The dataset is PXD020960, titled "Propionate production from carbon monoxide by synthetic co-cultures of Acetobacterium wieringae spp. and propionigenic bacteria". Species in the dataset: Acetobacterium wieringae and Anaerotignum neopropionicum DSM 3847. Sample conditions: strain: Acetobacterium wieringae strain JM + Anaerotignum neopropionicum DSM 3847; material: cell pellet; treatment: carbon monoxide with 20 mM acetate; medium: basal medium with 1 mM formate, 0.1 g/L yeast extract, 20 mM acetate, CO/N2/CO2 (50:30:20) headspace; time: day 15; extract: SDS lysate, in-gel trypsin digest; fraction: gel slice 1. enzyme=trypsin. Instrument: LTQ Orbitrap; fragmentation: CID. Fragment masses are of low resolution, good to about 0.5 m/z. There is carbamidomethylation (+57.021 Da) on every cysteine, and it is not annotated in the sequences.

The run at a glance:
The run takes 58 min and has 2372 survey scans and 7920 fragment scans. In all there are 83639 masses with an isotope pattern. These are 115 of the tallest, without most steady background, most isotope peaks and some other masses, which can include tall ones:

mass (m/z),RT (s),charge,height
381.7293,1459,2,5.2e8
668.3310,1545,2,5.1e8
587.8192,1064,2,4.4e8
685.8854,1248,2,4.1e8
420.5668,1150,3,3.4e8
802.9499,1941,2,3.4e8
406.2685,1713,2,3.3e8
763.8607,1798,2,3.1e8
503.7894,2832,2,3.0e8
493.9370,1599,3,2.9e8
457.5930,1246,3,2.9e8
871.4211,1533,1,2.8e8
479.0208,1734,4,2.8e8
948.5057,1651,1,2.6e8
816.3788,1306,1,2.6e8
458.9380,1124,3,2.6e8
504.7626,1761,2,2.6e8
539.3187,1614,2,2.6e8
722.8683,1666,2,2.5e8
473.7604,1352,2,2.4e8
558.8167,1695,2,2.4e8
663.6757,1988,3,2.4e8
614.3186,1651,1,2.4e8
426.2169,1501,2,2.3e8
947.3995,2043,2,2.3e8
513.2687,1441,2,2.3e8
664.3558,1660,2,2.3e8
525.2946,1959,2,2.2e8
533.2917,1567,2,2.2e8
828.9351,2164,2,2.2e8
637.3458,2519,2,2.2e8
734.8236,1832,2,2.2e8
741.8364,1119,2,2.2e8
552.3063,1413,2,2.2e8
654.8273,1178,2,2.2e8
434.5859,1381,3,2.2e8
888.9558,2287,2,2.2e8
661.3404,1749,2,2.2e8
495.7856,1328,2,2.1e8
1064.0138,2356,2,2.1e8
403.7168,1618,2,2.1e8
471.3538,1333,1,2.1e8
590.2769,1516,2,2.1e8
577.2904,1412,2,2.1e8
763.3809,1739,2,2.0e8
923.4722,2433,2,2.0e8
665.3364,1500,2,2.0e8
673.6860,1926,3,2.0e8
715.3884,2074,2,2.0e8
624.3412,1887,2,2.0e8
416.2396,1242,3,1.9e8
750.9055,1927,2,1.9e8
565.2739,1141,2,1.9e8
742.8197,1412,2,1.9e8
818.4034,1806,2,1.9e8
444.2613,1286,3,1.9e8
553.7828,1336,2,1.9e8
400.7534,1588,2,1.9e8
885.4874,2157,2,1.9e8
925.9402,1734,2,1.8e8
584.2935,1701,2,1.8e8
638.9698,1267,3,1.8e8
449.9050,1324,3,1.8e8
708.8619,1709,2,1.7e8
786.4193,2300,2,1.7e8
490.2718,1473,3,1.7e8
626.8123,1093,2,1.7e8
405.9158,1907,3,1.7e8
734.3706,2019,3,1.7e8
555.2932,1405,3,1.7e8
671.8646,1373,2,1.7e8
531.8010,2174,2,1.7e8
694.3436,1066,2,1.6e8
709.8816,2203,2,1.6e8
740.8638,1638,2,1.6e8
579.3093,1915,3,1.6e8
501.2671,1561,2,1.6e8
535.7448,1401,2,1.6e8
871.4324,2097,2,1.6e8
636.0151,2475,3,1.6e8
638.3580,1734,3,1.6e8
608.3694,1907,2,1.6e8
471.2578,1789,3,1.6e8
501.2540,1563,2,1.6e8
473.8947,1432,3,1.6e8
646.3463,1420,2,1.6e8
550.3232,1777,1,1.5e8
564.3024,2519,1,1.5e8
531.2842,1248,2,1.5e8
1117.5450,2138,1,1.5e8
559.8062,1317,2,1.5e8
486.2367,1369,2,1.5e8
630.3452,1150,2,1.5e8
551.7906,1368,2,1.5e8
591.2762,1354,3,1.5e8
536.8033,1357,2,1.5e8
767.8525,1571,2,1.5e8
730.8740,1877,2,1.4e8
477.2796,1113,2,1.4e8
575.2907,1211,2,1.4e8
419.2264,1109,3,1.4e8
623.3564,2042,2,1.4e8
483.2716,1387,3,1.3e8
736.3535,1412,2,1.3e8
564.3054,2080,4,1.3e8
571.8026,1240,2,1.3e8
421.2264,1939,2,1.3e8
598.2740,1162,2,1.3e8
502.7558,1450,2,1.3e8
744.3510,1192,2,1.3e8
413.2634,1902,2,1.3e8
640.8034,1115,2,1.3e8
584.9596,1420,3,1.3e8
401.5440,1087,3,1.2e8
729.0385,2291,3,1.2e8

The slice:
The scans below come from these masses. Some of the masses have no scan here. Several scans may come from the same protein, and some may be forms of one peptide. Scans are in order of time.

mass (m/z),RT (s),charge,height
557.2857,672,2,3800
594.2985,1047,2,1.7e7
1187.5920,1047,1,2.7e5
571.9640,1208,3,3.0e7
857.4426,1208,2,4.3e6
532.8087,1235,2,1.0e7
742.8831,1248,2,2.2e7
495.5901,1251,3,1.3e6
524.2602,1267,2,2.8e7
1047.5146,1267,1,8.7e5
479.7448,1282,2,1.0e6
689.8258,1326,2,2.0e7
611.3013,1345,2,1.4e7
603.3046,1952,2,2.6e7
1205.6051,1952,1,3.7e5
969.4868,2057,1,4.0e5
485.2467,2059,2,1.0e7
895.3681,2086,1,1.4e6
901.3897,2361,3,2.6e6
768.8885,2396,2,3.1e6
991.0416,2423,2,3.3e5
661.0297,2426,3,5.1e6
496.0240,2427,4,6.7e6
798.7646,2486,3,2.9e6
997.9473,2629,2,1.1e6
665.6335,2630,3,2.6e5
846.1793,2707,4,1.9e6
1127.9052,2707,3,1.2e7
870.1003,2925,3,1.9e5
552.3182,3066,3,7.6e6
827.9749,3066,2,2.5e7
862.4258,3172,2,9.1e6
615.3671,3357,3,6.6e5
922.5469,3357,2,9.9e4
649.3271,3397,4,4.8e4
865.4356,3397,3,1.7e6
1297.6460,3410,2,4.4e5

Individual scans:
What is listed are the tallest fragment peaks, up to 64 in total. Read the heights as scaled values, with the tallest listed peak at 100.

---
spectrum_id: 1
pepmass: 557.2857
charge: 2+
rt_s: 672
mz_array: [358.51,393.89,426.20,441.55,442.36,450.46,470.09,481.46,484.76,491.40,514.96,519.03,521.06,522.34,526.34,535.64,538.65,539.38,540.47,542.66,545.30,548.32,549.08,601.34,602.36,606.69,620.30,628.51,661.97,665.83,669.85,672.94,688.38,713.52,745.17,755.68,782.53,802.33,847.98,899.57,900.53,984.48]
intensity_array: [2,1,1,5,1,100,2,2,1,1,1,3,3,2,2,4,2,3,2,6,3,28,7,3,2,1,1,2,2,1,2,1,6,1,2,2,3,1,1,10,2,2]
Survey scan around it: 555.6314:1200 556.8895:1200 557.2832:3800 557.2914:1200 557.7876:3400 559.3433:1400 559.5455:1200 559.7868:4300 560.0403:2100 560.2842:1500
Fragment assignments:
601.34 → y7
688.38 → y8 +S
899.57 → y10 +PN
450.46 → y10++
548.32 → precursor-H2O++
900.53 → y10 isotope
Likeliest peptide: LTPNSGPAGGSR (90%)
Protein: Molybdopterin-dependent oxidoreductase (FXB42_00785, A0A5D0WV60, Acetobacterium wieringae)

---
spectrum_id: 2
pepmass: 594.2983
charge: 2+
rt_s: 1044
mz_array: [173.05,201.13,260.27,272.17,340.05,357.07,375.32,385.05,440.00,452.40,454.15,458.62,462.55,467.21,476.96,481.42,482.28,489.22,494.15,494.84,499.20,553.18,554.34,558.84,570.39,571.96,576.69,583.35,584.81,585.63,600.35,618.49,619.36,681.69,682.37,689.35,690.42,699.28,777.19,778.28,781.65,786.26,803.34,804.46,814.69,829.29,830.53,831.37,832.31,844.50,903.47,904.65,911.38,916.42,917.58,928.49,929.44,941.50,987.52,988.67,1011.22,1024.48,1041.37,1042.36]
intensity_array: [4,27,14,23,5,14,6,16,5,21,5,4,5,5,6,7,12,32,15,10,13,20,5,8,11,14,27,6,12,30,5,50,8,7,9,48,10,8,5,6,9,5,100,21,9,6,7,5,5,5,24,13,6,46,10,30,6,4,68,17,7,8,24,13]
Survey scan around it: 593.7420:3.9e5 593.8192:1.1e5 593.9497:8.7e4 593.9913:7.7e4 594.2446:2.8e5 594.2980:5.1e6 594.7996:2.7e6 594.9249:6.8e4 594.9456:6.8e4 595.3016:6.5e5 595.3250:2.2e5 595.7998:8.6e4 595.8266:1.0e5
Fragment assignments:
260.27 → y2 +IK
375.32 → y3 +D
489.22 → y5 +GG
618.49 → y6 +E
689.35 → y7 +A
803.34 → y8 +N
916.42 → y9 +L
987.52 → y10 +A
558.84 → y11++ +E
201.13 → b2 +AE
272.17 → b3 +A
385.05 → b4 +L
499.20 → b5 +N
570.39 → b6 +A
699.28 → b7 +E
928.49 → b10 +GGD
1041.37 → b11 +I
600.35 → y6-H2O
786.26 → y8-NH3
481.42 → b5-H2O
482.28 → b5-NH3
553.18 → b6-NH3
682.37 → b7-NH3
911.38 → b10-NH3
1024.48 → b11-NH3
173.05 → a2
357.07 → a4 or y3-H2O
585.63 → precursor-H2O++
554.34 → b6-NH3 isotope
619.36 → y6 isotope
690.42 → y7 isotope
804.46 → y8 isotope
917.58 → y9 isotope
929.44 → b10 isotope
988.67 → y10 isotope
1042.36 → b11 isotope
Likeliest peptide: AEALNAEGGDIK (99%)
Protein: Molybdopterin-dependent oxidoreductase (FXB42_00785, A0A5D0WV60, Acetobacterium wieringae)

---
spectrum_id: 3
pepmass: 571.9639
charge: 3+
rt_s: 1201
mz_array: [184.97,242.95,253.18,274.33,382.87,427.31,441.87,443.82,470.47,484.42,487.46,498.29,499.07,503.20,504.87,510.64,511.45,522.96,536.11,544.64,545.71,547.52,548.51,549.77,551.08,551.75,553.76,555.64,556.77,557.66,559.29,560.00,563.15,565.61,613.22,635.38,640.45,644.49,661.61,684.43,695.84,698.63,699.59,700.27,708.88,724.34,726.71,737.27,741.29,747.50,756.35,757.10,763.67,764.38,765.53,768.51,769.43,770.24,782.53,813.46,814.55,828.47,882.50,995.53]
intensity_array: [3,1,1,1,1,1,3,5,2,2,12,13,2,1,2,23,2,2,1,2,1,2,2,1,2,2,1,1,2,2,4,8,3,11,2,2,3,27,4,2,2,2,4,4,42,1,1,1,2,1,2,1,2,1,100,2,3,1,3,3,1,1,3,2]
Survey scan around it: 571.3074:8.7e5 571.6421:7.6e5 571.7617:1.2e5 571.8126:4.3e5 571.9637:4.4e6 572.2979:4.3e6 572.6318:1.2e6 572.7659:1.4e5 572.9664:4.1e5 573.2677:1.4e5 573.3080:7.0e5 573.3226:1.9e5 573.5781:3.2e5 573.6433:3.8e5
Fragment assignments:
443.82 → y7++
487.46 → y8++ +S
522.96 → y9++ +A
644.49 → y11++ +EN
708.88 → y12++ +E
765.53 → y13++ +L
510.64 → y13+++
184.97 → b2 +AL
635.38 → y11-H2O++
Likeliest peptide: ALLEENASPTREEVR (99%)
Protein: Molybdopterin-dependent oxidoreductase (FXB42_00785, A0A5D0WV60, Acetobacterium wieringae)

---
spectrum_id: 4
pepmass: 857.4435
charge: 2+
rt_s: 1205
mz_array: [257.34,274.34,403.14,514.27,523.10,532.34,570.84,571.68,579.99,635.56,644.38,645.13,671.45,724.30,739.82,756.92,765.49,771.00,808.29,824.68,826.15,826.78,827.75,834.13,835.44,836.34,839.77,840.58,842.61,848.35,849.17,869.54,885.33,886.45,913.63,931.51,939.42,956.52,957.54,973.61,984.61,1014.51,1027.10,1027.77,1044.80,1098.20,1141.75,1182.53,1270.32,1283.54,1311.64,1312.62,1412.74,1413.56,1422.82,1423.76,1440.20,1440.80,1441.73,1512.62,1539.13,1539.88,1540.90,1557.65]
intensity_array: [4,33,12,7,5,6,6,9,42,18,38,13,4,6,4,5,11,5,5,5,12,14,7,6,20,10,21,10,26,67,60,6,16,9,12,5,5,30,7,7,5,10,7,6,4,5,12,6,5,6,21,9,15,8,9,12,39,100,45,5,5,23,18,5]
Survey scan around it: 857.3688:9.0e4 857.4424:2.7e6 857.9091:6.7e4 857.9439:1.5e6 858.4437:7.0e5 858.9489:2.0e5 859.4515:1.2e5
The same neutral mass as scan 3, in a different charge state and at about the same time. Shared peaks include that scan's y9++, y11++ and y13++.
Fragment assignments:
274.34 → y2 +VR
403.14 → y3 +E
532.34 → y4 +E
973.61 → y8
523.10 → y9++ +A
579.99 → y10++ +N
644.38 → y11++ +E
765.49 → y13++ +LE
1182.53 → b11
1311.64 → b12 +E
1440.80 → b13 +E
1539.88 → b14 +V
257.34 → y2-NH3
671.45 → y5-NH3
869.54 → y7-NH3
956.52 → y8-NH3
570.84 → y10-H2O++
635.56 → y11-H2O++
1512.62 → y13-NH3
724.30 → b7-NH3
1422.82 → b13-H2O
1423.76 → b13-NH3
1412.74 → a13
848.35 → precursor-H2O++
957.54 → y8-NH3 isotope
1312.62 → b12 isotope
1441.73 → b13 isotope
1540.90 → b14 isotope
Likeliest peptide: ALLEENASPTREEVR (99%)
Protein: Molybdopterin-dependent oxidoreductase (FXB42_00785, A0A5D0WV60, Acetobacterium wieringae)

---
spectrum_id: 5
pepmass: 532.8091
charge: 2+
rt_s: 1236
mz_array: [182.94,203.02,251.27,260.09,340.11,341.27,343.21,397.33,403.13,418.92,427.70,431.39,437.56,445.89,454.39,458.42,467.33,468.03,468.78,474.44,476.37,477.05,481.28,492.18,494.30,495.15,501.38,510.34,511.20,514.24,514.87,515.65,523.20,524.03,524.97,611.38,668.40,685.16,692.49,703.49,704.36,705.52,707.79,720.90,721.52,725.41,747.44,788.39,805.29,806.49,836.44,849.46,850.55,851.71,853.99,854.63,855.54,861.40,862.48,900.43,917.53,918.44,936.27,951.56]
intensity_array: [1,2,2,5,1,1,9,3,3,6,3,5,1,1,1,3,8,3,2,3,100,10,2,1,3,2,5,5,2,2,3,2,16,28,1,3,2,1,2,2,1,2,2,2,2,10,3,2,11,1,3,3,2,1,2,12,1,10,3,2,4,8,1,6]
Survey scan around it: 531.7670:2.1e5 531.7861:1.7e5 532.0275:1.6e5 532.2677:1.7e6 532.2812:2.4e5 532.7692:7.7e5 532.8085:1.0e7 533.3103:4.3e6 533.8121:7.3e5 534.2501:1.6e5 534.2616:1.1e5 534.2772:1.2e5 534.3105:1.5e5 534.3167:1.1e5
Fragment assignments:
260.09 → y2 +IK
397.33 → y3 +H
510.34 → y4 +L
611.38 → y5 +T
725.41 → y6 +N
854.63 → y7 +E
427.70 → y7++
951.56 → y8 +P
476.37 → y8++
805.29 → b7
918.44 → b8 +I
836.44 → y7-H2O
524.03 → precursor-H2O++
855.54 → y7 isotope
Likeliest peptide: LPENTLHIK (99%)
Protein: Molybdopterin-dependent oxidoreductase (FXB42_00785, A0A5D0WV60, Acetobacterium wieringae)

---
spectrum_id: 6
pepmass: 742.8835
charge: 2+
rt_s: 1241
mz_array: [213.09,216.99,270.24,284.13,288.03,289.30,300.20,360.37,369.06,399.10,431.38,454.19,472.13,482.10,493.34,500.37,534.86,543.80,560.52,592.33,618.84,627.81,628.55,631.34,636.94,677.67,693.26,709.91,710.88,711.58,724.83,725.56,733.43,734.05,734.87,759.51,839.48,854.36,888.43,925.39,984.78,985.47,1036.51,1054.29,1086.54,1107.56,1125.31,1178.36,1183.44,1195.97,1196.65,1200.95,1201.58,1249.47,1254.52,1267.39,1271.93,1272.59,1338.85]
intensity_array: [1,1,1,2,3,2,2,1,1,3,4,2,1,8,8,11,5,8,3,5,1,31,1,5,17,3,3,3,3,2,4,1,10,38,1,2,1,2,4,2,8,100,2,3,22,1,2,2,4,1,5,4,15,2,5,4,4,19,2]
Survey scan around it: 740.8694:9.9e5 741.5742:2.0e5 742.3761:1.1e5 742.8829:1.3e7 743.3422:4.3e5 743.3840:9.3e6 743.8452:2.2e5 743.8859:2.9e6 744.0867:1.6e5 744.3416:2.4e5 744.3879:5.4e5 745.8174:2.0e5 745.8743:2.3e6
Fragment assignments:
289.30 → y3 +AAK
431.38 → y5 +AA
631.34 → y7 +AE
759.51 → y8 +Q
888.43 → y9 +E
985.47 → y10 +P
493.34 → y10++
1086.54 → y11 +T
543.80 → y11++
1201.58 → y12 +D
1272.59 → y13 +A
636.94 → y13++
693.26 → y14++ +L
284.13 → b3 +VLA
399.10 → b4 +D
500.37 → b5 +T
854.36 → b8 +PEQ
925.39 → b9 +A
1196.65 → b12 +EAA
534.86 → y11-H2O++
592.33 → y12-H2O++
1254.52 → y13-H2O
627.81 → y13-H2O++
1036.51 → b10-H2O
1107.56 → b11-H2O
1249.47 → b13-H2O
734.05 → precursor-H2O++
Likeliest peptide: VLADTPEQAEAAAAK (99%)
Protein: Molybdopterin-dependent oxidoreductase (FXB42_00785, A0A5D0WV60, Acetobacterium wieringae)

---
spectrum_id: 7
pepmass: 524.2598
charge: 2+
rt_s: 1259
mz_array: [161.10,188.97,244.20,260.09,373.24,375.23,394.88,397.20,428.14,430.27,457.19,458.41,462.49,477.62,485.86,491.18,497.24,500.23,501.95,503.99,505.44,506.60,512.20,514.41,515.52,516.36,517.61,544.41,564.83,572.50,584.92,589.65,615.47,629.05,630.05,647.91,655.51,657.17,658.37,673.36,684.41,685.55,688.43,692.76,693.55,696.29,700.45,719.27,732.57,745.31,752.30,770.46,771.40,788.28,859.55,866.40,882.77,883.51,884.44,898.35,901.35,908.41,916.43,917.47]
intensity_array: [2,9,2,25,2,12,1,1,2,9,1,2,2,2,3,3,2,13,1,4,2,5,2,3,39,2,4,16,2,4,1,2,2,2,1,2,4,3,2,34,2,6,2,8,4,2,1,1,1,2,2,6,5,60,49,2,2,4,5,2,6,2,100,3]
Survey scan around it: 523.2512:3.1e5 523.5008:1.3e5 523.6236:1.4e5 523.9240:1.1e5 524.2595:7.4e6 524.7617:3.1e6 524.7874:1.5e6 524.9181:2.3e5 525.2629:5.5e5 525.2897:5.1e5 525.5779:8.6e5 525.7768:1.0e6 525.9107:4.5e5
Fragment assignments:
373.24 → y3 +ILK
430.27 → y4 +G
544.41 → y5 +N
673.36 → y6 +E
859.55 → y8 +AD
916.43 → y9 +G
188.97 → b2 +MG
375.23 → b4 +AD
503.99 → b5 +E
901.35 → b9
898.35 → y9-H2O
657.17 → b7-H2O
883.51 → b9-H2O
884.44 → b9-NH3
260.09 → b3 or y2
788.28 → y7 or b8
515.52 → precursor-H2O++
917.47 → y9 isotope
Likeliest peptide: MGADENGILK (99%)
Protein: Molybdopterin-dependent oxidoreductase (FXB42_00785, A0A5D0WV60, Acetobacterium wieringae)

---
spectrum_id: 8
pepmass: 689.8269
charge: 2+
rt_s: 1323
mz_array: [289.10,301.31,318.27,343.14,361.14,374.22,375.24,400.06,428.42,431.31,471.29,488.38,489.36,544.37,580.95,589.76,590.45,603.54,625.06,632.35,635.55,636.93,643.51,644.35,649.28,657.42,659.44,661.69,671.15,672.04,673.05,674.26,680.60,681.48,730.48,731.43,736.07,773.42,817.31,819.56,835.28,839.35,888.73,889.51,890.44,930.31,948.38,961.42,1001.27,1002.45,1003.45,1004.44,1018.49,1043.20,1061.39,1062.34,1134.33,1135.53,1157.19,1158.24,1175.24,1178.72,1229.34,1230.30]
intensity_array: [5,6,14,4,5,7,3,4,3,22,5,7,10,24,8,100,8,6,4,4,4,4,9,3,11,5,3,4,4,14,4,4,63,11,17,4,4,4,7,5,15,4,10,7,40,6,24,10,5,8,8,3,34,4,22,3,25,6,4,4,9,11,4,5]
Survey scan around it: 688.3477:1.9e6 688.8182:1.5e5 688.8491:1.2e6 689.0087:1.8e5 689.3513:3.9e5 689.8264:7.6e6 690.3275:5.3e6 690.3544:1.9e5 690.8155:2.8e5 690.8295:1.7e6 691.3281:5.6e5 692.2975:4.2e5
Fragment assignments:
318.27 → y3 +NGK
431.31 → y4 +L
544.37 → y5 +I
643.51 → y6 +V
730.48 → y7 +S
890.44 → y8 +C
961.42 → y9 +A
1018.49 → y10 +G
1178.72 → y11 +C
589.76 → y11++
361.14 → b3 +AEC
489.36 → b5 +GA
649.28 → b6 +C
736.07 → b7 +S
835.28 → b8 +V
948.38 → b9 +I
1061.39 → b10 +L
580.95 → y11-H2O++
343.14 → b3-H2O
400.06 → b4-H2O
471.29 → b5-H2O
817.31 → b8-H2O
930.31 → b9-H2O
680.60 → precursor-H2O++
644.35 → y6 isotope
731.43 → y7 isotope
1062.34 → b10 isotope
Likeliest peptide: AECGACSVILNGK (99%)
Protein: Molybdopterin-dependent oxidoreductase (FXB42_00785, A0A5D0WV60, Acetobacterium wieringae)

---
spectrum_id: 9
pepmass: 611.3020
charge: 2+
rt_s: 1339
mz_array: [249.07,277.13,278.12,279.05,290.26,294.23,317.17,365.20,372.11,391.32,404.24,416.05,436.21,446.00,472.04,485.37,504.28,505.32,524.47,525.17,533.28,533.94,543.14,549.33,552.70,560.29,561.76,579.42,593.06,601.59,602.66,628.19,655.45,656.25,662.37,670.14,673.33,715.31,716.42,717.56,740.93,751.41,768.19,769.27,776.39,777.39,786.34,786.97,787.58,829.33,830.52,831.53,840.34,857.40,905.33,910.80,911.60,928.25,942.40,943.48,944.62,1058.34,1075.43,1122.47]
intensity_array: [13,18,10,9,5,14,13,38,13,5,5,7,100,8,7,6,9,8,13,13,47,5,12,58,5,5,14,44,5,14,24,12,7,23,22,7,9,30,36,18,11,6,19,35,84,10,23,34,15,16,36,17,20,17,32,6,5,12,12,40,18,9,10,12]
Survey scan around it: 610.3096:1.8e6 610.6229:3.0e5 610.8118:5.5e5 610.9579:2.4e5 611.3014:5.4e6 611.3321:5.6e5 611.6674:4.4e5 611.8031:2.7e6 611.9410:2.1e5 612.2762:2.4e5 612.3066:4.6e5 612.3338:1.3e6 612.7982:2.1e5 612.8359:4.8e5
Fragment assignments:
294.23 → y2 +M[+15.9949]K
365.20 → y3 +A
436.21 → y4 +A
549.33 → y5 +L
662.37 → y6 +L
776.39 → y7 +N
905.33 → y8 +E
533.28 → y9++ +C
1122.47 → y10 +G
561.76 → y10++
317.17 → b3 +VGC
560.29 → b5 +EN
673.33 → b6 +L
786.34 → b7 +L
857.40 → b8 +A
1075.43 → b10 +AM[+15.9949]
277.13 → y2-NH3
552.70 → y10-H2O++
543.14 → b5-NH3
656.25 → b6-NH3
840.34 → b8-NH3
777.39 → y7 isotope
Likeliest peptide: VGCENLLAAM[+15.9949]K (99%)
Protein: Molybdopterin-dependent oxidoreductase (FXB42_00785, A0A5D0WV60, Acetobacterium wieringae)

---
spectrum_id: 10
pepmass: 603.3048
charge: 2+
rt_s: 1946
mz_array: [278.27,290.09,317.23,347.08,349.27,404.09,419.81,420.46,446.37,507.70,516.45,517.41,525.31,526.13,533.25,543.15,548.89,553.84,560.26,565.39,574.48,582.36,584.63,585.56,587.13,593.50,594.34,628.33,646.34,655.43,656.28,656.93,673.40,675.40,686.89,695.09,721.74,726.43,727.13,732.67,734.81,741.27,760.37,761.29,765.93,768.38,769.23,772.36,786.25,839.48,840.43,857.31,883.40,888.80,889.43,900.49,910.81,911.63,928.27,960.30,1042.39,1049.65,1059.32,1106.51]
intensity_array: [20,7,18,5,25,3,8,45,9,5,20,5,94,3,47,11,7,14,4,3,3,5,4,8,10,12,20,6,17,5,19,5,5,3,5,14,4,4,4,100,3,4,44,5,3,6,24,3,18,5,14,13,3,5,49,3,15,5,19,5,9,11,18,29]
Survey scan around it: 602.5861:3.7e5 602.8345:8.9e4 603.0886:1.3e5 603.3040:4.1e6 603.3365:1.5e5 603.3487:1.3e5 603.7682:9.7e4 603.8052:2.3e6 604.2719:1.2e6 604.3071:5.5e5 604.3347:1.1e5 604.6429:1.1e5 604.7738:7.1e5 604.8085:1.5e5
Compared with scan 9, the neutral mass is about 15.99 Da lighter. Shared peaks include scan 9's b3, b5, b6, b7 and b8. Moved by the same mass: that scan's b10 to 1059.32, y2 to 278.27, y3 to 349.27, y4 to 420.46, y5 to 533.25.
Fragment assignments:
278.27 → y2 +MK
349.27 → y3 +A
420.46 → y4 +A
533.25 → y5 +L
646.34 → y6 +L
760.37 → y7 +N
889.43 → y8 +E
1049.65 → y9 +C
525.31 → y9++
1106.51 → y10 +G
553.84 → y10++
317.23 → b3 +VGC
560.26 → b5 +EN
673.40 → b6 +L
786.25 → b7 +L
857.31 → b8 +A
928.27 → b9 +A
1059.32 → b10 +M
628.33 → y6-H2O
543.15 → b5-NH3
656.28 → b6-NH3
768.38 → b7-H2O
769.23 → b7-NH3
839.48 → b8-H2O
840.43 → b8-NH3
1042.39 → b10-NH3
900.49 → a9
594.34 → precursor-H2O++
761.29 → y7 isotope
Likeliest peptide: VGCENLLAAMK (99%)
Protein: Molybdopterin-dependent oxidoreductase (FXB42_00785, A0A5D0WV60, Acetobacterium wieringae)

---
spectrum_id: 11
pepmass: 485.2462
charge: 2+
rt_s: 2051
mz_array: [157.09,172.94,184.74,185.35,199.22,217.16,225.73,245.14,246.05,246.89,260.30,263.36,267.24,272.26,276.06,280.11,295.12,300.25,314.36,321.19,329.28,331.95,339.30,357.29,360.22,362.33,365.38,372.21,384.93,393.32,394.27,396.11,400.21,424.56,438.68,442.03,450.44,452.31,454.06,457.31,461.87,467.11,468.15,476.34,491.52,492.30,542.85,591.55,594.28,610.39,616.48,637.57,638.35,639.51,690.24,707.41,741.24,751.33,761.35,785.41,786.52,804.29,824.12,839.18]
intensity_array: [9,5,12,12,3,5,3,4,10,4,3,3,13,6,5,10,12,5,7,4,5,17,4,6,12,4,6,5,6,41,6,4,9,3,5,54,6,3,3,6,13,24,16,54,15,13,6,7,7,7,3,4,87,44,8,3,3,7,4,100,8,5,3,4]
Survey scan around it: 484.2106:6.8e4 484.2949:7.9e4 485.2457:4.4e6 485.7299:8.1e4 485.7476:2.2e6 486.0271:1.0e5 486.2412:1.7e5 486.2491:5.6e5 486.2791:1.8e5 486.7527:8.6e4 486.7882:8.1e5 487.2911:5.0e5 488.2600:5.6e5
Fragment assignments:
246.05 → y2 +VK
360.22 → y3 +N
638.35 → y5 +FM
785.41 → y6 +F
393.32 → y6++
442.03 → y7++ +P
185.35 → b2 +SP
331.95 → b3 +F
610.39 → b5 +FM
157.09 → a2
476.34 → precursor-H2O++
639.51 → y5 isotope
786.52 → y6 isotope
Likeliest peptide: SPFFMNVK (99%)
Protein: Molybdopterin-dependent oxidoreductase (FXB42_00785, A0A5D0WV60, Acetobacterium wieringae)

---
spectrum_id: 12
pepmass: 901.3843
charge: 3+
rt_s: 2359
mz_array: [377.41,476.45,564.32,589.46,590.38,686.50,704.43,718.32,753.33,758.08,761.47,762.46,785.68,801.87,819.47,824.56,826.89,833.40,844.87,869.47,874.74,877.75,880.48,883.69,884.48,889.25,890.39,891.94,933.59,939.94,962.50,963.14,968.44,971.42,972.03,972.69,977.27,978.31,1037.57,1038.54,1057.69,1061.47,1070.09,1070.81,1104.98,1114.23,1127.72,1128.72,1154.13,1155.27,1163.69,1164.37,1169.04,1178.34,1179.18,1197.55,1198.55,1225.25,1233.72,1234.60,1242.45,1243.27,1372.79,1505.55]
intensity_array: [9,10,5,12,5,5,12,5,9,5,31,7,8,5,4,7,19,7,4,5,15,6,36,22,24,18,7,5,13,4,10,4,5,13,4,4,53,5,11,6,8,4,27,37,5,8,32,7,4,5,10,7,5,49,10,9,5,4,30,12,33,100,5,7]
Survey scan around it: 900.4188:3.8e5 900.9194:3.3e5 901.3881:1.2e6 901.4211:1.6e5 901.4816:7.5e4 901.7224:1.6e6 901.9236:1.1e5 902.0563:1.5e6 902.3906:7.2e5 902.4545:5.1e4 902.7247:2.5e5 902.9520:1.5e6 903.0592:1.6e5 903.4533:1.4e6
Fragment assignments:
377.41 → y3 +TTR
476.45 → y4 +V
589.46 → y5 +L
704.43 → y6 +D
761.47 → y7 +G
1037.57 → y9 +EF
1197.55 → y10 +C
758.08 → y13++ +GPY
883.69 → y15++ +DH
933.59 → y16++ +V
977.27 → y17++ +S
1070.09 → y18++ +W
1127.72 → y19++ +D
1178.34 → y20++ +T
1242.45 → y21++ +E
564.32 → b5
1505.55 → b13
753.33 → b13++
833.40 → b14++ +C
971.42 → b16++ +EF
1057.69 → b18++ +GD
1114.23 → b19++ +L
1163.69 → b20++ +V
686.50 → y6-H2O
1169.04 → y20-H2O++
1233.72 → y21-H2O++
962.50 → b16-H2O++
1104.98 → b19-H2O++
590.38 → y5 isotope
762.46 → y7 isotope
1038.54 → y9 isotope
1198.55 → y10 isotope
Likeliest peptide: AM[+15.9949]ETDWSVDHGPYCEFGDLVTTR (99%)
Protein: Molybdopterin-dependent oxidoreductase (FXB42_00785, A0A5D0WV60, Acetobacterium wieringae)

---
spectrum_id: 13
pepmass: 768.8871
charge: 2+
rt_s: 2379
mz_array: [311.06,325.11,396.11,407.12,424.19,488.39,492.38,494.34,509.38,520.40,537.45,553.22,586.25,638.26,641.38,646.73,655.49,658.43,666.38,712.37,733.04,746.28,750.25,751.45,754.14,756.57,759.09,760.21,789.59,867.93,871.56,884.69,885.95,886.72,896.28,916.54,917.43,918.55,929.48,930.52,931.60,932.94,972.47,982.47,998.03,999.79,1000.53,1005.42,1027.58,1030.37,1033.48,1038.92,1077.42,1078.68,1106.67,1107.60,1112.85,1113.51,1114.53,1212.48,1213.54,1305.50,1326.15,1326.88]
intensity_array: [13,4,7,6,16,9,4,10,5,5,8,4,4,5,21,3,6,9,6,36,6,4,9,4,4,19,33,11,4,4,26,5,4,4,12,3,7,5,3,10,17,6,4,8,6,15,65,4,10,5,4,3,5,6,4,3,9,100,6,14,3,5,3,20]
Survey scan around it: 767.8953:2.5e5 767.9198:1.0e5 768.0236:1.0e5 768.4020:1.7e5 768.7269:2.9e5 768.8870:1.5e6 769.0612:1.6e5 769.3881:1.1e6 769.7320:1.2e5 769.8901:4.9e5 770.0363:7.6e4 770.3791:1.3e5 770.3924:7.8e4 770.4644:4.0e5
Fragment assignments:
494.34 → y4
641.38 → y5 +F
756.57 → y6 +D
871.56 → y7 +D
1000.53 → y8 +E
1113.51 → y9 +I
1212.48 → y10 +V
1326.88 → y11 +N
712.37 → y12++ +P
325.11 → b3 +LPN
424.19 → b4 +V
537.45 → b5 +I
666.38 → b6 +E
896.28 → b8 +DD
982.47 → y8-H2O
520.40 → b5-NH3
509.38 → a5
1114.53 → y9 isotope
1213.54 → y10 isotope
Likeliest peptide: LPNVIEDDFYVGR (99%)
Protein: Molybdopterin-dependent oxidoreductase (FXB42_00785, A0A5D0WV60, Acetobacterium wieringae)

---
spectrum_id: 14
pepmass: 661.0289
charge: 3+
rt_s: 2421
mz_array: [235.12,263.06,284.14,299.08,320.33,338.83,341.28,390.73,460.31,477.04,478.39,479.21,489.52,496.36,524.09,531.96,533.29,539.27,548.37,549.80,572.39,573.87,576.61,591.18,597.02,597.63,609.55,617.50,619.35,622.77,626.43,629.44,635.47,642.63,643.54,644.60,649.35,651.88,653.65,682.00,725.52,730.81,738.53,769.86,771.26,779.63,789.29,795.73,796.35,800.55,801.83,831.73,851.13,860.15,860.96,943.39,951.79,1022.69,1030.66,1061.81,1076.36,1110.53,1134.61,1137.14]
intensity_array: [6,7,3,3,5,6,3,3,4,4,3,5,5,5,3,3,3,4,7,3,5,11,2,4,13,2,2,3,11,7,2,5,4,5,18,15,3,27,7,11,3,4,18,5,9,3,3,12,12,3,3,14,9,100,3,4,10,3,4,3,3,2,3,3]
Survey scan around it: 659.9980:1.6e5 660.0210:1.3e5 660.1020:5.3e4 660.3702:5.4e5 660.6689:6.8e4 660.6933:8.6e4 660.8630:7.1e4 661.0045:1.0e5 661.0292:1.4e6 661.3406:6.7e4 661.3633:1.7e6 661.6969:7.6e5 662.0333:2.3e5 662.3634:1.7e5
Fragment assignments:
725.52 → y6
951.79 → y8 +PE
597.02 → y10++ +KL
653.65 → y11++ +L
682.00 → y12++ +G
738.53 → y13++ +L
796.35 → y14++ +D
831.73 → y15++ +A
860.15 → y16++ +G
573.87 → y16+++
263.06 → b2 +DF
320.33 → b3 +G
619.35 → b6 +ADL
789.29 → b8 +GL
1030.66 → b10 +KL
851.13 → y16-H2O++
771.26 → b8-H2O
235.12 → a2
Likeliest peptide: DFGADLGLKLPENTLHIK (99%)
Protein: Molybdopterin-dependent oxidoreductase (FXB42_00785, A0A5D0WV60, Acetobacterium wieringae)

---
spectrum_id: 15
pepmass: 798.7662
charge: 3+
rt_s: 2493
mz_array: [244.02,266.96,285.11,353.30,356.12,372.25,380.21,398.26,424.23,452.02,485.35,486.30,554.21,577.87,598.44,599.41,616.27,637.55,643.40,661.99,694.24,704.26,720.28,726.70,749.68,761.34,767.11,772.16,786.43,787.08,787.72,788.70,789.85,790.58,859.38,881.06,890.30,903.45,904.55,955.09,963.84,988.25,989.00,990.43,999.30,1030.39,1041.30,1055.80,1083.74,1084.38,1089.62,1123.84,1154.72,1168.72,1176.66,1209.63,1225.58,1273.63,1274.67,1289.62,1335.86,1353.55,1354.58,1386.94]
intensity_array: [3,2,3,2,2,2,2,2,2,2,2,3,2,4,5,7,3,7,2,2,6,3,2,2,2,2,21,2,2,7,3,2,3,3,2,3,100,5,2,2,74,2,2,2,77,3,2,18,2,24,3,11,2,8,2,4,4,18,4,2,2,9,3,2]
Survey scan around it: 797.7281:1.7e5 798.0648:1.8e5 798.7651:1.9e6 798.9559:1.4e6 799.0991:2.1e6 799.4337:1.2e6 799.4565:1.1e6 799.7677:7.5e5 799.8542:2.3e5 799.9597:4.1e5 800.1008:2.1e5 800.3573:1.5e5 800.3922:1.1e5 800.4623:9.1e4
Fragment assignments:
1154.72 → y10
577.87 → y10++
890.30 → y16++
963.84 → y17++ +F
999.30 → y18++ +A
1055.80 → y19++ +L
1084.38 → y20++ +G
285.11 → b3 +ING
398.26 → b4 +L
616.27 → b6 +AF
881.06 → y16-H2O++
598.44 → b6-H2O
599.41 → b6-NH3
Likeliest peptide: INGLAFPQNLGDGLERPILNDK (90%)
Protein: Molybdopterin-dependent oxidoreductase (FXB42_00785, A0A5D0WV60, Acetobacterium wieringae)

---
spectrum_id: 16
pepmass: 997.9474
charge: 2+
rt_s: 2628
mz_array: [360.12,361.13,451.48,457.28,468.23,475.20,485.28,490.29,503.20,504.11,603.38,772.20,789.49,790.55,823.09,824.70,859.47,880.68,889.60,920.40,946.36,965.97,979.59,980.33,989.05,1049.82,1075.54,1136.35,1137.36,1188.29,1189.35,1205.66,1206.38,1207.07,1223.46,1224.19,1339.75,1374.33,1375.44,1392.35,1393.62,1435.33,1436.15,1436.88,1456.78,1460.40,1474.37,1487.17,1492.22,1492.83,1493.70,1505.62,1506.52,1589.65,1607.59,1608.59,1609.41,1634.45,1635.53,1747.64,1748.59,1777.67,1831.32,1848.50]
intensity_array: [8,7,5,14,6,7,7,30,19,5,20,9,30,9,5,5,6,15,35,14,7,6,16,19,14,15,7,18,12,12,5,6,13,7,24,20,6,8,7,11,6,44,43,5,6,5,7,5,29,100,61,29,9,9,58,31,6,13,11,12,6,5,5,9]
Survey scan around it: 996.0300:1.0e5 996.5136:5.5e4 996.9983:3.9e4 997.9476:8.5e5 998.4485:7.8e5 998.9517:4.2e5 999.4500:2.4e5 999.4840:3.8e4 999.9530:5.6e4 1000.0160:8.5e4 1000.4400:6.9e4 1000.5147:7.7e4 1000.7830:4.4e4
Fragment assignments:
490.29 → y4
603.38 → y5 +I
789.49 → y6 +W
920.40 → y7 +M
1136.35 → y9 +SE
1223.46 → y10 +S
1435.33 → y12 +PD
1492.83 → y13 +G
1607.59 → y14 +D
1777.67 → y16 +GL
889.60 → y16++
503.20 → b5
772.20 → b8 +GPD
859.47 → b9 +S
946.36 → b10 +S
1075.54 → b11 +E
1206.38 → b12 +M
1392.35 → b13 +W
1505.62 → b14 +I
1634.45 → b15 +E
1747.64 → b16 +L
1205.66 → y10-H2O
1589.65 → y14-H2O
880.68 → y16-H2O++
485.28 → b5-H2O
1188.29 → b12-H2O
1374.33 → b13-H2O
360.12 → a4
475.20 → a5
989.05 → precursor-H2O++
504.11 → b5 isotope
790.55 → y6 isotope
1137.36 → y9 isotope
1189.35 → b12-H2O isotope
1375.44 → b13-H2O isotope
1436.15 → y12 isotope
1493.70 → y13 isotope
1506.52 → b14 isotope
1608.59 → y14 isotope
1635.53 → b15 isotope
1748.59 → b16 isotope
Likeliest peptide: GCGLDGPDSSEMWIELTK (99%)
Protein: Molybdopterin-dependent oxidoreductase (FXB42_00785, A0A5D0WV60, Acetobacterium wieringae)

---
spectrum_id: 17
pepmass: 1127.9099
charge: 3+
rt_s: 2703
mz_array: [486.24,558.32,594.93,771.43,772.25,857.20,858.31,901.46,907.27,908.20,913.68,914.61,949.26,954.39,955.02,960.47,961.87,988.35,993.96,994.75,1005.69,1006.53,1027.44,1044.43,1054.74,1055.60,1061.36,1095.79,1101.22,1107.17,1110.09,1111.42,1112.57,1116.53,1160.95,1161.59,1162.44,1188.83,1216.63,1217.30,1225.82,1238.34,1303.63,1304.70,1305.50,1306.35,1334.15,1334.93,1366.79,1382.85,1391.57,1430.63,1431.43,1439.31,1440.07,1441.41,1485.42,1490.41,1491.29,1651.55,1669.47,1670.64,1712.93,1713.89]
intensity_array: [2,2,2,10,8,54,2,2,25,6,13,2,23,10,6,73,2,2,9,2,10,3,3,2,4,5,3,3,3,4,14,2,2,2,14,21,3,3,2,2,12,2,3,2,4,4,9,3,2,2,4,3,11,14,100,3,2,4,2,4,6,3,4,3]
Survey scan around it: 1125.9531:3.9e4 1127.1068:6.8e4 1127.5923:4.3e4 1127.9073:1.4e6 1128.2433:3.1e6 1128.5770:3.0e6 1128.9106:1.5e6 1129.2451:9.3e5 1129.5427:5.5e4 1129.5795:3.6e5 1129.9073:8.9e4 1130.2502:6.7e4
Fragment assignments:
1188.83 → y10
594.93 → y10++
1303.63 → y11 +D
1712.93 → y15
857.20 → y15++
913.68 → y16++ +L
949.26 → y17++ +A
1005.69 → y18++ +I
1161.59 → y21++ +PDV
1225.82 → y22++ +E
1334.15 → y24++ +GC
1391.57 → y25++ +N
1440.07 → y26++ +P
960.47 → y26+++
1490.41 → y27++ +T
993.96 → y27+++
1061.36 → b10
1485.42 → b14
954.39 → y26-H2O+++
486.24 → b5-H2O
1044.43 → b10-NH3
1304.70 → y11 isotope
1713.89 → y15 isotope
Likeliest peptide: EGDTTPNGCEPDVIALPQAIDTIRPIYQVAK (99%)
Protein: Molybdopterin-dependent oxidoreductase (FXB42_00785, A0A5D0WV60, Acetobacterium wieringae)

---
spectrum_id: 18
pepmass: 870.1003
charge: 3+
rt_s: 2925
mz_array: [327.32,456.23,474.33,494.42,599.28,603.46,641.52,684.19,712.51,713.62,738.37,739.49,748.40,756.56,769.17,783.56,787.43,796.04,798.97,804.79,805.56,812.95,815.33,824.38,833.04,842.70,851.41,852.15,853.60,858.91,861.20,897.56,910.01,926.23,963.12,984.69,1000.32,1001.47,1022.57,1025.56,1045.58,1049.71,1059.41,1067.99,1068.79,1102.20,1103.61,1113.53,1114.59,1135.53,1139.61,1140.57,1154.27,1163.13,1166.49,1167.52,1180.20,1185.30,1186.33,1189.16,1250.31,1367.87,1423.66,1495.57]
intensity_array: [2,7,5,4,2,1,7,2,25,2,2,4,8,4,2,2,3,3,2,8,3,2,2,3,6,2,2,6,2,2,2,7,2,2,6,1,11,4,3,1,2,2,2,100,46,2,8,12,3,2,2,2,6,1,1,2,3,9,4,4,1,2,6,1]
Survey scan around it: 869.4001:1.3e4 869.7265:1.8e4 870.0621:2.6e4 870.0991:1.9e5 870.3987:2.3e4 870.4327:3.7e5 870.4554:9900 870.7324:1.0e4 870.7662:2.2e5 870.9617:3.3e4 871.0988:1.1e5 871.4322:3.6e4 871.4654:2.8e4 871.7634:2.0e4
Relative to scan 13, the neutral mass is about 1071.52 Da heavier. Shared peaks include scan 13's y4, y5, y6, y8, y9 and y12++.
Fragment assignments:
494.42 → y4
641.52 → y5 +F
756.56 → y6 +D
1000.32 → y8 +ED
1113.53 → y9 +I
1423.66 → y12 +PNV
712.51 → y12++
833.04 → y14++ +KL
897.56 → y15++ +E
963.12 → y16++ +M
1067.99 → y18++ +PL
1103.61 → y19++ +A
1154.27 → y20++ +T
474.33 → b5
815.33 → b8 +PLM
1185.30 → b11 +EKL
748.40 → b14++ +PNV
804.79 → b15++ +I
1139.61 → b20++
1189.16 → b21++ +V
456.23 → b5-H2O
796.04 → b15-H2O++
1180.20 → b21-H2O++
787.43 → a8
1001.47 → y8 isotope
1114.59 → y9 isotope
1186.33 → b11 isotope
Likeliest peptide: GDETAPLMEKLPNVIEDDFYVGR (90%)
Protein: Molybdopterin-dependent oxidoreductase (FXB42_00785, A0A5D0WV60, Acetobacterium wieringae)

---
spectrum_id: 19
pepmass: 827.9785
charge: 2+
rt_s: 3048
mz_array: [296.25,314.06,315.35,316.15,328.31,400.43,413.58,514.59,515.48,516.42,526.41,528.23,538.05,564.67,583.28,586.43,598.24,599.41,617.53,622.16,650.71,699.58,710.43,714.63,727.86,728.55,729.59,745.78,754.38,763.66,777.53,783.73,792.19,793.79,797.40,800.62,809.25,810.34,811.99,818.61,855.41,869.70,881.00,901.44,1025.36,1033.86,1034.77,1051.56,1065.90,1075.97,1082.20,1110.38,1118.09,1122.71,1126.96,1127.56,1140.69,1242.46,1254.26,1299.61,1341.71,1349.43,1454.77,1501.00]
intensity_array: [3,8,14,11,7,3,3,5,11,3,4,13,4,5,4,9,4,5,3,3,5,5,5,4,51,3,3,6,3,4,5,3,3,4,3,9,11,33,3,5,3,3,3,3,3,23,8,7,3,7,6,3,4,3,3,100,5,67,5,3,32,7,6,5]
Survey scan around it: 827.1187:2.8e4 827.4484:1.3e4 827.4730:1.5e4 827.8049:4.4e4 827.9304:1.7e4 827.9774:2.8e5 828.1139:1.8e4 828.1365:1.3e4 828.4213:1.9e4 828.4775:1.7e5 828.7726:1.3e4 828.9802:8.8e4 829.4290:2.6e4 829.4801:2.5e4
Fragment assignments:
515.48 → y4
586.43 → y5 +A
699.58 → y6 +L
800.62 → y7 +T
901.44 → y8 +T
1127.56 → y10 +PE
1242.46 → y11 +D
1341.71 → y12 +V
1454.77 → y13 +I
727.86 → y13++
777.53 → y14++ +V
314.06 → b3 +TVI
528.23 → b5 +VD
754.38 → b7 +PE
855.41 → b8 +T
1140.69 → b11 +TLA
296.25 → b3-H2O
1051.56 → b10-H2O
516.42 → y4 isotope
Likeliest peptide: TVIVDPETTLANLIR (99%)
Protein: Molybdopterin-dependent oxidoreductase (FXB42_00785, A0A5D0WV60, Acetobacterium wieringae)

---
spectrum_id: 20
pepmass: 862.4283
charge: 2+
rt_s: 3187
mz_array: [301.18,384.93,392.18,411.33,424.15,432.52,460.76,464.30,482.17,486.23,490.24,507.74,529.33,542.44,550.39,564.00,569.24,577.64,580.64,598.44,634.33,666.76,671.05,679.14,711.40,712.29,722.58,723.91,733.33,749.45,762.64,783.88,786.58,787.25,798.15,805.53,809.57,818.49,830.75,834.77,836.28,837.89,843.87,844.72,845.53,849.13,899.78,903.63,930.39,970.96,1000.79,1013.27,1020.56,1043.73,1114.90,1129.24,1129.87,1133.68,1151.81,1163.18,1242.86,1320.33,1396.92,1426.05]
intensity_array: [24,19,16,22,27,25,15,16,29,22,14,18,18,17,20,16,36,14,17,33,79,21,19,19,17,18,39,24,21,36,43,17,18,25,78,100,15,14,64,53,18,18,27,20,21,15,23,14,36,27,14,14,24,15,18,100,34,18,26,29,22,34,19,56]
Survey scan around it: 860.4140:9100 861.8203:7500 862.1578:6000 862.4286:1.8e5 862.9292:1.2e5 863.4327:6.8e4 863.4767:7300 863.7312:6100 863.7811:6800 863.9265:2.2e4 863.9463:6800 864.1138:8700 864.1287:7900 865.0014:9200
Fragment assignments:
634.33 → y6
1129.87 → y11
1242.86 → y12 +I
482.17 → b4
805.53 → b7 +IPI
301.18 → b3-H2O
464.30 → b4-H2O
787.25 → b7-H2O
Likeliest peptide: CTGYIPIVDAVMDAAK (85%) / another sequence or form (15%)
Protein: Molybdopterin-dependent oxidoreductase (FXB42_00785, A0A5D0WV60, Acetobacterium wieringae)

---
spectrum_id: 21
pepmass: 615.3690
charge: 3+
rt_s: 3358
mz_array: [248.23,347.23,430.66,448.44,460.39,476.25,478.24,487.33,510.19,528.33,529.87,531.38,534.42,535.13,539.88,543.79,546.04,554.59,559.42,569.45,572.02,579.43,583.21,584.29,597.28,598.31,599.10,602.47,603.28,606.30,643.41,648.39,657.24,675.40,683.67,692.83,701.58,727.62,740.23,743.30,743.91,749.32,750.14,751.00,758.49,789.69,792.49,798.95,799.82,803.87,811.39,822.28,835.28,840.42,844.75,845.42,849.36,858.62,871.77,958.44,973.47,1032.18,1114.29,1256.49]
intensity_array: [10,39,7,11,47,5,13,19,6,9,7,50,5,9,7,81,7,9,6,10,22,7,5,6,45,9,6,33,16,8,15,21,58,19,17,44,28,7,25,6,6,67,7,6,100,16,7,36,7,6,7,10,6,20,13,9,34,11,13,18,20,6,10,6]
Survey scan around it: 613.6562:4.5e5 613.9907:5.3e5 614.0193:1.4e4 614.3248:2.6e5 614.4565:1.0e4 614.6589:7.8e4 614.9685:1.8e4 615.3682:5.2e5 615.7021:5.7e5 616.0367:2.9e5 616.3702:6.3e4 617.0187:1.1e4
Fragment assignments:
248.23 → y2 +TK
347.23 → y3 +V
460.39 → y4 +L
531.38 → y5 +A
602.47 → y6 +A
701.58 → y7 +V
758.49 → y8 +G
858.62 → y17++
973.47 → b9
487.33 → b9++
543.79 → b10++ +L
657.24 → b13++ +GVA
749.32 → b15++ +AL
798.95 → b16++ +V
849.36 → b17++ +T
478.24 → b9-H2O++
648.39 → b13-H2O++
692.83 → y14++ or b14++
603.28 → y6 isotope
Likeliest peptide: KFSPTIEGLLGVAALVTK (99%)
Protein: Molybdopterin-dependent oxidoreductase (FXB42_00785, A0A5D0WV60, Acetobacterium wieringae)

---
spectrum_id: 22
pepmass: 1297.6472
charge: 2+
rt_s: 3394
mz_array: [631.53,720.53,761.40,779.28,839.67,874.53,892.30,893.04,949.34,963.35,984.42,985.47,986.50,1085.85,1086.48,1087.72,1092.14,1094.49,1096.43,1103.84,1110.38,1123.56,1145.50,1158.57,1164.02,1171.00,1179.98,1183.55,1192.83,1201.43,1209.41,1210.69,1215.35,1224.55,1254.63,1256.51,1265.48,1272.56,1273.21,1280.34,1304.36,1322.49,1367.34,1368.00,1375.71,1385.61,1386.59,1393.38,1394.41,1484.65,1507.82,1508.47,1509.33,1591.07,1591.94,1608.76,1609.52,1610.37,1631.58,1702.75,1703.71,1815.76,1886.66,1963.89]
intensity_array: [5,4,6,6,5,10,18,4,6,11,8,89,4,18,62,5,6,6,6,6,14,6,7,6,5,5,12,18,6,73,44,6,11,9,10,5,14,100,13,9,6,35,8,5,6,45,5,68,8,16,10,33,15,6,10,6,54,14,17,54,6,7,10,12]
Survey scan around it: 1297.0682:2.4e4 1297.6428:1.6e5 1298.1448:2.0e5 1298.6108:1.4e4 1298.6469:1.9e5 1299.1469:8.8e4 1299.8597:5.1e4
Compared with scan 6, the neutral mass is about 1109.53 Da heavier. Shared peaks include that scan's y10, y11, y12 and y13. Shifted by that mass: scan 6's b3 to 1393.38 (b13 here), b4 to 1508.47 (b14 here), b5 to 1609.52 (b15 here), b8 to 1963.89 (b18 here).
Fragment assignments:
985.47 → y10
1086.48 → y11 +T
1201.43 → y12 +D
1272.56 → y13 +A
1385.61 → y14 +L
1484.65 → y15 +V
1631.58 → y16 +M[+15.9949]
1702.75 → y17 +A
1815.76 → y18 +I
1886.66 → y19 +A
779.28 → b7
892.30 → b8 +I
963.35 → b9 +A
1110.38 → b10 +M[+15.9949]
1209.41 → b11 +V
1322.49 → b12 +L
1393.38 → b13 +A
1508.47 → b14 +D
1609.52 → b15 +T
1963.89 → b18 +PEQ
1183.55 → y12-H2O
1094.49 → y22-H2O++
1158.57 → y23-H2O++
761.40 → b7-H2O
874.53 → b8-H2O
1304.36 → b12-H2O
1375.71 → b13-H2O
986.50 → y10 isotope
1386.59 → y14 isotope
1394.41 → b13 isotope
1509.33 → b14 isotope
1610.37 → b15 isotope
1703.71 → y17 isotope
Likeliest peptide: IFQFGDAIAM[+15.9949]VLADTPEQAEAAAAK (99%)
Protein: Molybdopterin-dependent oxidoreductase (FXB42_00785, A0A5D0WV60, Acetobacterium wieringae)

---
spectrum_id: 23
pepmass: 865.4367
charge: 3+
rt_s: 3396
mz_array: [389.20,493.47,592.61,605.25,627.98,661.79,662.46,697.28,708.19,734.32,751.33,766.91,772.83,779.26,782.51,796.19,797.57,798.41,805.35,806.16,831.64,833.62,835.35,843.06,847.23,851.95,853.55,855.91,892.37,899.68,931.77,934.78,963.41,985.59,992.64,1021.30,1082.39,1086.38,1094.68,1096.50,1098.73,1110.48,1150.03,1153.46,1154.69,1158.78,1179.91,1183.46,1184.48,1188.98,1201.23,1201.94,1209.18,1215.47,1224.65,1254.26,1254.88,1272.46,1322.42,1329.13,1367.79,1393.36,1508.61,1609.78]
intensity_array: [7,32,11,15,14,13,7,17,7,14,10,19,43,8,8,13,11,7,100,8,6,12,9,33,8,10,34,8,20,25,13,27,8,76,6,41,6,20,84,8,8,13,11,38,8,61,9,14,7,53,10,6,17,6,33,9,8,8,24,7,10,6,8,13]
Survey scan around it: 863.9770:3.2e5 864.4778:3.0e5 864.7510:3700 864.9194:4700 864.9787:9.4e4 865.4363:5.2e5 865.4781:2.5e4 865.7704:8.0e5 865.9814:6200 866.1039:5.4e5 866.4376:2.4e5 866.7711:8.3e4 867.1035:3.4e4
The same neutral mass as scan 22, at another charge and at about the same time. Recurring here: that scan's b12, b13, b14, b15, y10, y11, y12 and y13.
Fragment assignments:
985.59 → y10
493.47 → y10++
1086.38 → y11 +T
1201.23 → y12 +D
1272.46 → y13 +A
851.95 → y17++
389.20 → b3 +IFQ
708.19 → b6 +FGD
779.26 → b7 +A
892.37 → b8 +I
963.41 → b9 +A
1110.48 → b10 +M[+15.9949]
605.25 → b11++ +V
1322.42 → b12 +L
661.79 → b12++
1393.36 → b13 +A
697.28 → b13++
1508.61 → b14 +D
1609.78 → b15 +T
805.35 → b15++
853.55 → b16++ +P
1153.46 → b22++
1188.98 → b23++ +A
1224.65 → b24++ +A
1183.46 → y12-H2O
796.19 → b15-H2O++
1179.91 → b23-H2O++
1215.47 → b24-H2O++
751.33 → a7
1184.48 → y12-H2O isotope
Likeliest peptide: IFQFGDAIAM[+15.9949]VLADTPEQAEAAAAK (90%)
Protein: Molybdopterin-dependent oxidoreductase (FXB42_00785, A0A5D0WV60, Acetobacterium wieringae)

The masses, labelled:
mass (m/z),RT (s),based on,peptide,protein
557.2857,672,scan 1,LTPNSGPAGGSR,Molybdopterin-dependent oxidoreductase (A0A5D0WV60)
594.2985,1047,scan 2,AEALNAEGGDIK,Molybdopterin-dependent oxidoreductase (A0A5D0WV60)
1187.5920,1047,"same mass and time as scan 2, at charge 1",AEALNAEGGDIK,Molybdopterin-dependent oxidoreductase (A0A5D0WV60)
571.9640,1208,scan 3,ALLEENASPTREEVR,Molybdopterin-dependent oxidoreductase (A0A5D0WV60)
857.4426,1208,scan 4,ALLEENASPTREEVR,Molybdopterin-dependent oxidoreductase (A0A5D0WV60)
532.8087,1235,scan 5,LPENTLHIK,Molybdopterin-dependent oxidoreductase (A0A5D0WV60)
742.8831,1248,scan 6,VLADTPEQAEAAAAK,Molybdopterin-dependent oxidoreductase (A0A5D0WV60)
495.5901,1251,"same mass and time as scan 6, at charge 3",VLADTPEQAEAAAAK,Molybdopterin-dependent oxidoreductase (A0A5D0WV60)
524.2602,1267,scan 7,MGADENGILK,Molybdopterin-dependent oxidoreductase (A0A5D0WV60)
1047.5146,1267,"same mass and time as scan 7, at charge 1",MGADENGILK,Molybdopterin-dependent oxidoreductase (A0A5D0WV60)
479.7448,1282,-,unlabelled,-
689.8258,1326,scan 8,AECGACSVILNGK,Molybdopterin-dependent oxidoreductase (A0A5D0WV60)
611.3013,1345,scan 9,VGCENLLAAM[+15.9949]K,Molybdopterin-dependent oxidoreductase (A0A5D0WV60)
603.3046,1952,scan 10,VGCENLLAAMK,Molybdopterin-dependent oxidoreductase (A0A5D0WV60)
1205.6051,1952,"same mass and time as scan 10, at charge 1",VGCENLLAAMK,Molybdopterin-dependent oxidoreductase (A0A5D0WV60)
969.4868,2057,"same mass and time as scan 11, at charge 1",SPFFMNVK,Molybdopterin-dependent oxidoreductase (A0A5D0WV60)
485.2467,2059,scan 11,SPFFMNVK,Molybdopterin-dependent oxidoreductase (A0A5D0WV60)
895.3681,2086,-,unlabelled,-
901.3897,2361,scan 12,AM[+15.9949]ETDWSVDHGPYCEFGDLVTTR,Molybdopterin-dependent oxidoreductase (A0A5D0WV60)
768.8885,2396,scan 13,LPNVIEDDFYVGR,Molybdopterin-dependent oxidoreductase (A0A5D0WV60)
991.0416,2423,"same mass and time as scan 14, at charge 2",DFGADLGLKLPENTLHIK,Molybdopterin-dependent oxidoreductase (A0A5D0WV60)
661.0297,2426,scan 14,DFGADLGLKLPENTLHIK,Molybdopterin-dependent oxidoreductase (A0A5D0WV60)
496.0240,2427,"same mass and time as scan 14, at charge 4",DFGADLGLKLPENTLHIK,Molybdopterin-dependent oxidoreductase (A0A5D0WV60)
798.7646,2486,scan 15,INGLAFPQNLGDGLERPILNDK,Molybdopterin-dependent oxidoreductase (A0A5D0WV60)
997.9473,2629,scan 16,GCGLDGPDSSEMWIELTK,Molybdopterin-dependent oxidoreductase (A0A5D0WV60)
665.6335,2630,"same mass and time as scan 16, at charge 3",GCGLDGPDSSEMWIELTK,Molybdopterin-dependent oxidoreductase (A0A5D0WV60)
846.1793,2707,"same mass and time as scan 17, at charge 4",EGDTTPNGCEPDVIALPQAIDTIRPIYQVAK,Molybdopterin-dependent oxidoreductase (A0A5D0WV60)
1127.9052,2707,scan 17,EGDTTPNGCEPDVIALPQAIDTIRPIYQVAK,Molybdopterin-dependent oxidoreductase (A0A5D0WV60)
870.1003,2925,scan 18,GDETAPLMEKLPNVIEDDFYVGR,Molybdopterin-dependent oxidoreductase (A0A5D0WV60)
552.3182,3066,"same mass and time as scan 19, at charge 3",TVIVDPETTLANLIR,Molybdopterin-dependent oxidoreductase (A0A5D0WV60)
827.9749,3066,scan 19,TVIVDPETTLANLIR,Molybdopterin-dependent oxidoreductase (A0A5D0WV60)
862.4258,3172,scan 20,CTGYIPIVDAVMDAAK,Molybdopterin-dependent oxidoreductase (A0A5D0WV60)
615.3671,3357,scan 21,KFSPTIEGLLGVAALVTK,Molybdopterin-dependent oxidoreductase (A0A5D0WV60)
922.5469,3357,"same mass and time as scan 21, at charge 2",KFSPTIEGLLGVAALVTK,Molybdopterin-dependent oxidoreductase (A0A5D0WV60)
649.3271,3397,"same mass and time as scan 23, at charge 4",IFQFGDAIAM[+15.9949]VLADTPEQAEAAAAK,Molybdopterin-dependent oxidoreductase (A0A5D0WV60)
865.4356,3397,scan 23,IFQFGDAIAM[+15.9949]VLADTPEQAEAAAAK,Molybdopterin-dependent oxidoreductase (A0A5D0WV60)
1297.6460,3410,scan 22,IFQFGDAIAM[+15.9949]VLADTPEQAEAAAAK,Molybdopterin-dependent oxidoreductase (A0A5D0WV60)

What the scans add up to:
- Scans 1, 2, 3, 4, 5, 6, 7, 8, 9, 10, 11, 12, 13, 14, 15, 16, 17, 18, 19, 20, 21, 22 and 23: 20 peptides of Molybdopterin-dependent oxidoreductase (FXB42_00785, A0A5D0WV60, Acetobacterium wieringae). These scans cover residues 14-28, 43-55, 113-127, 139-154, 194-211, 251-272, 274-298, 339-361, 423-440, 460-500, 569-599, 602-613, 624-641, 688-699 and 710-720 of its 908 residues.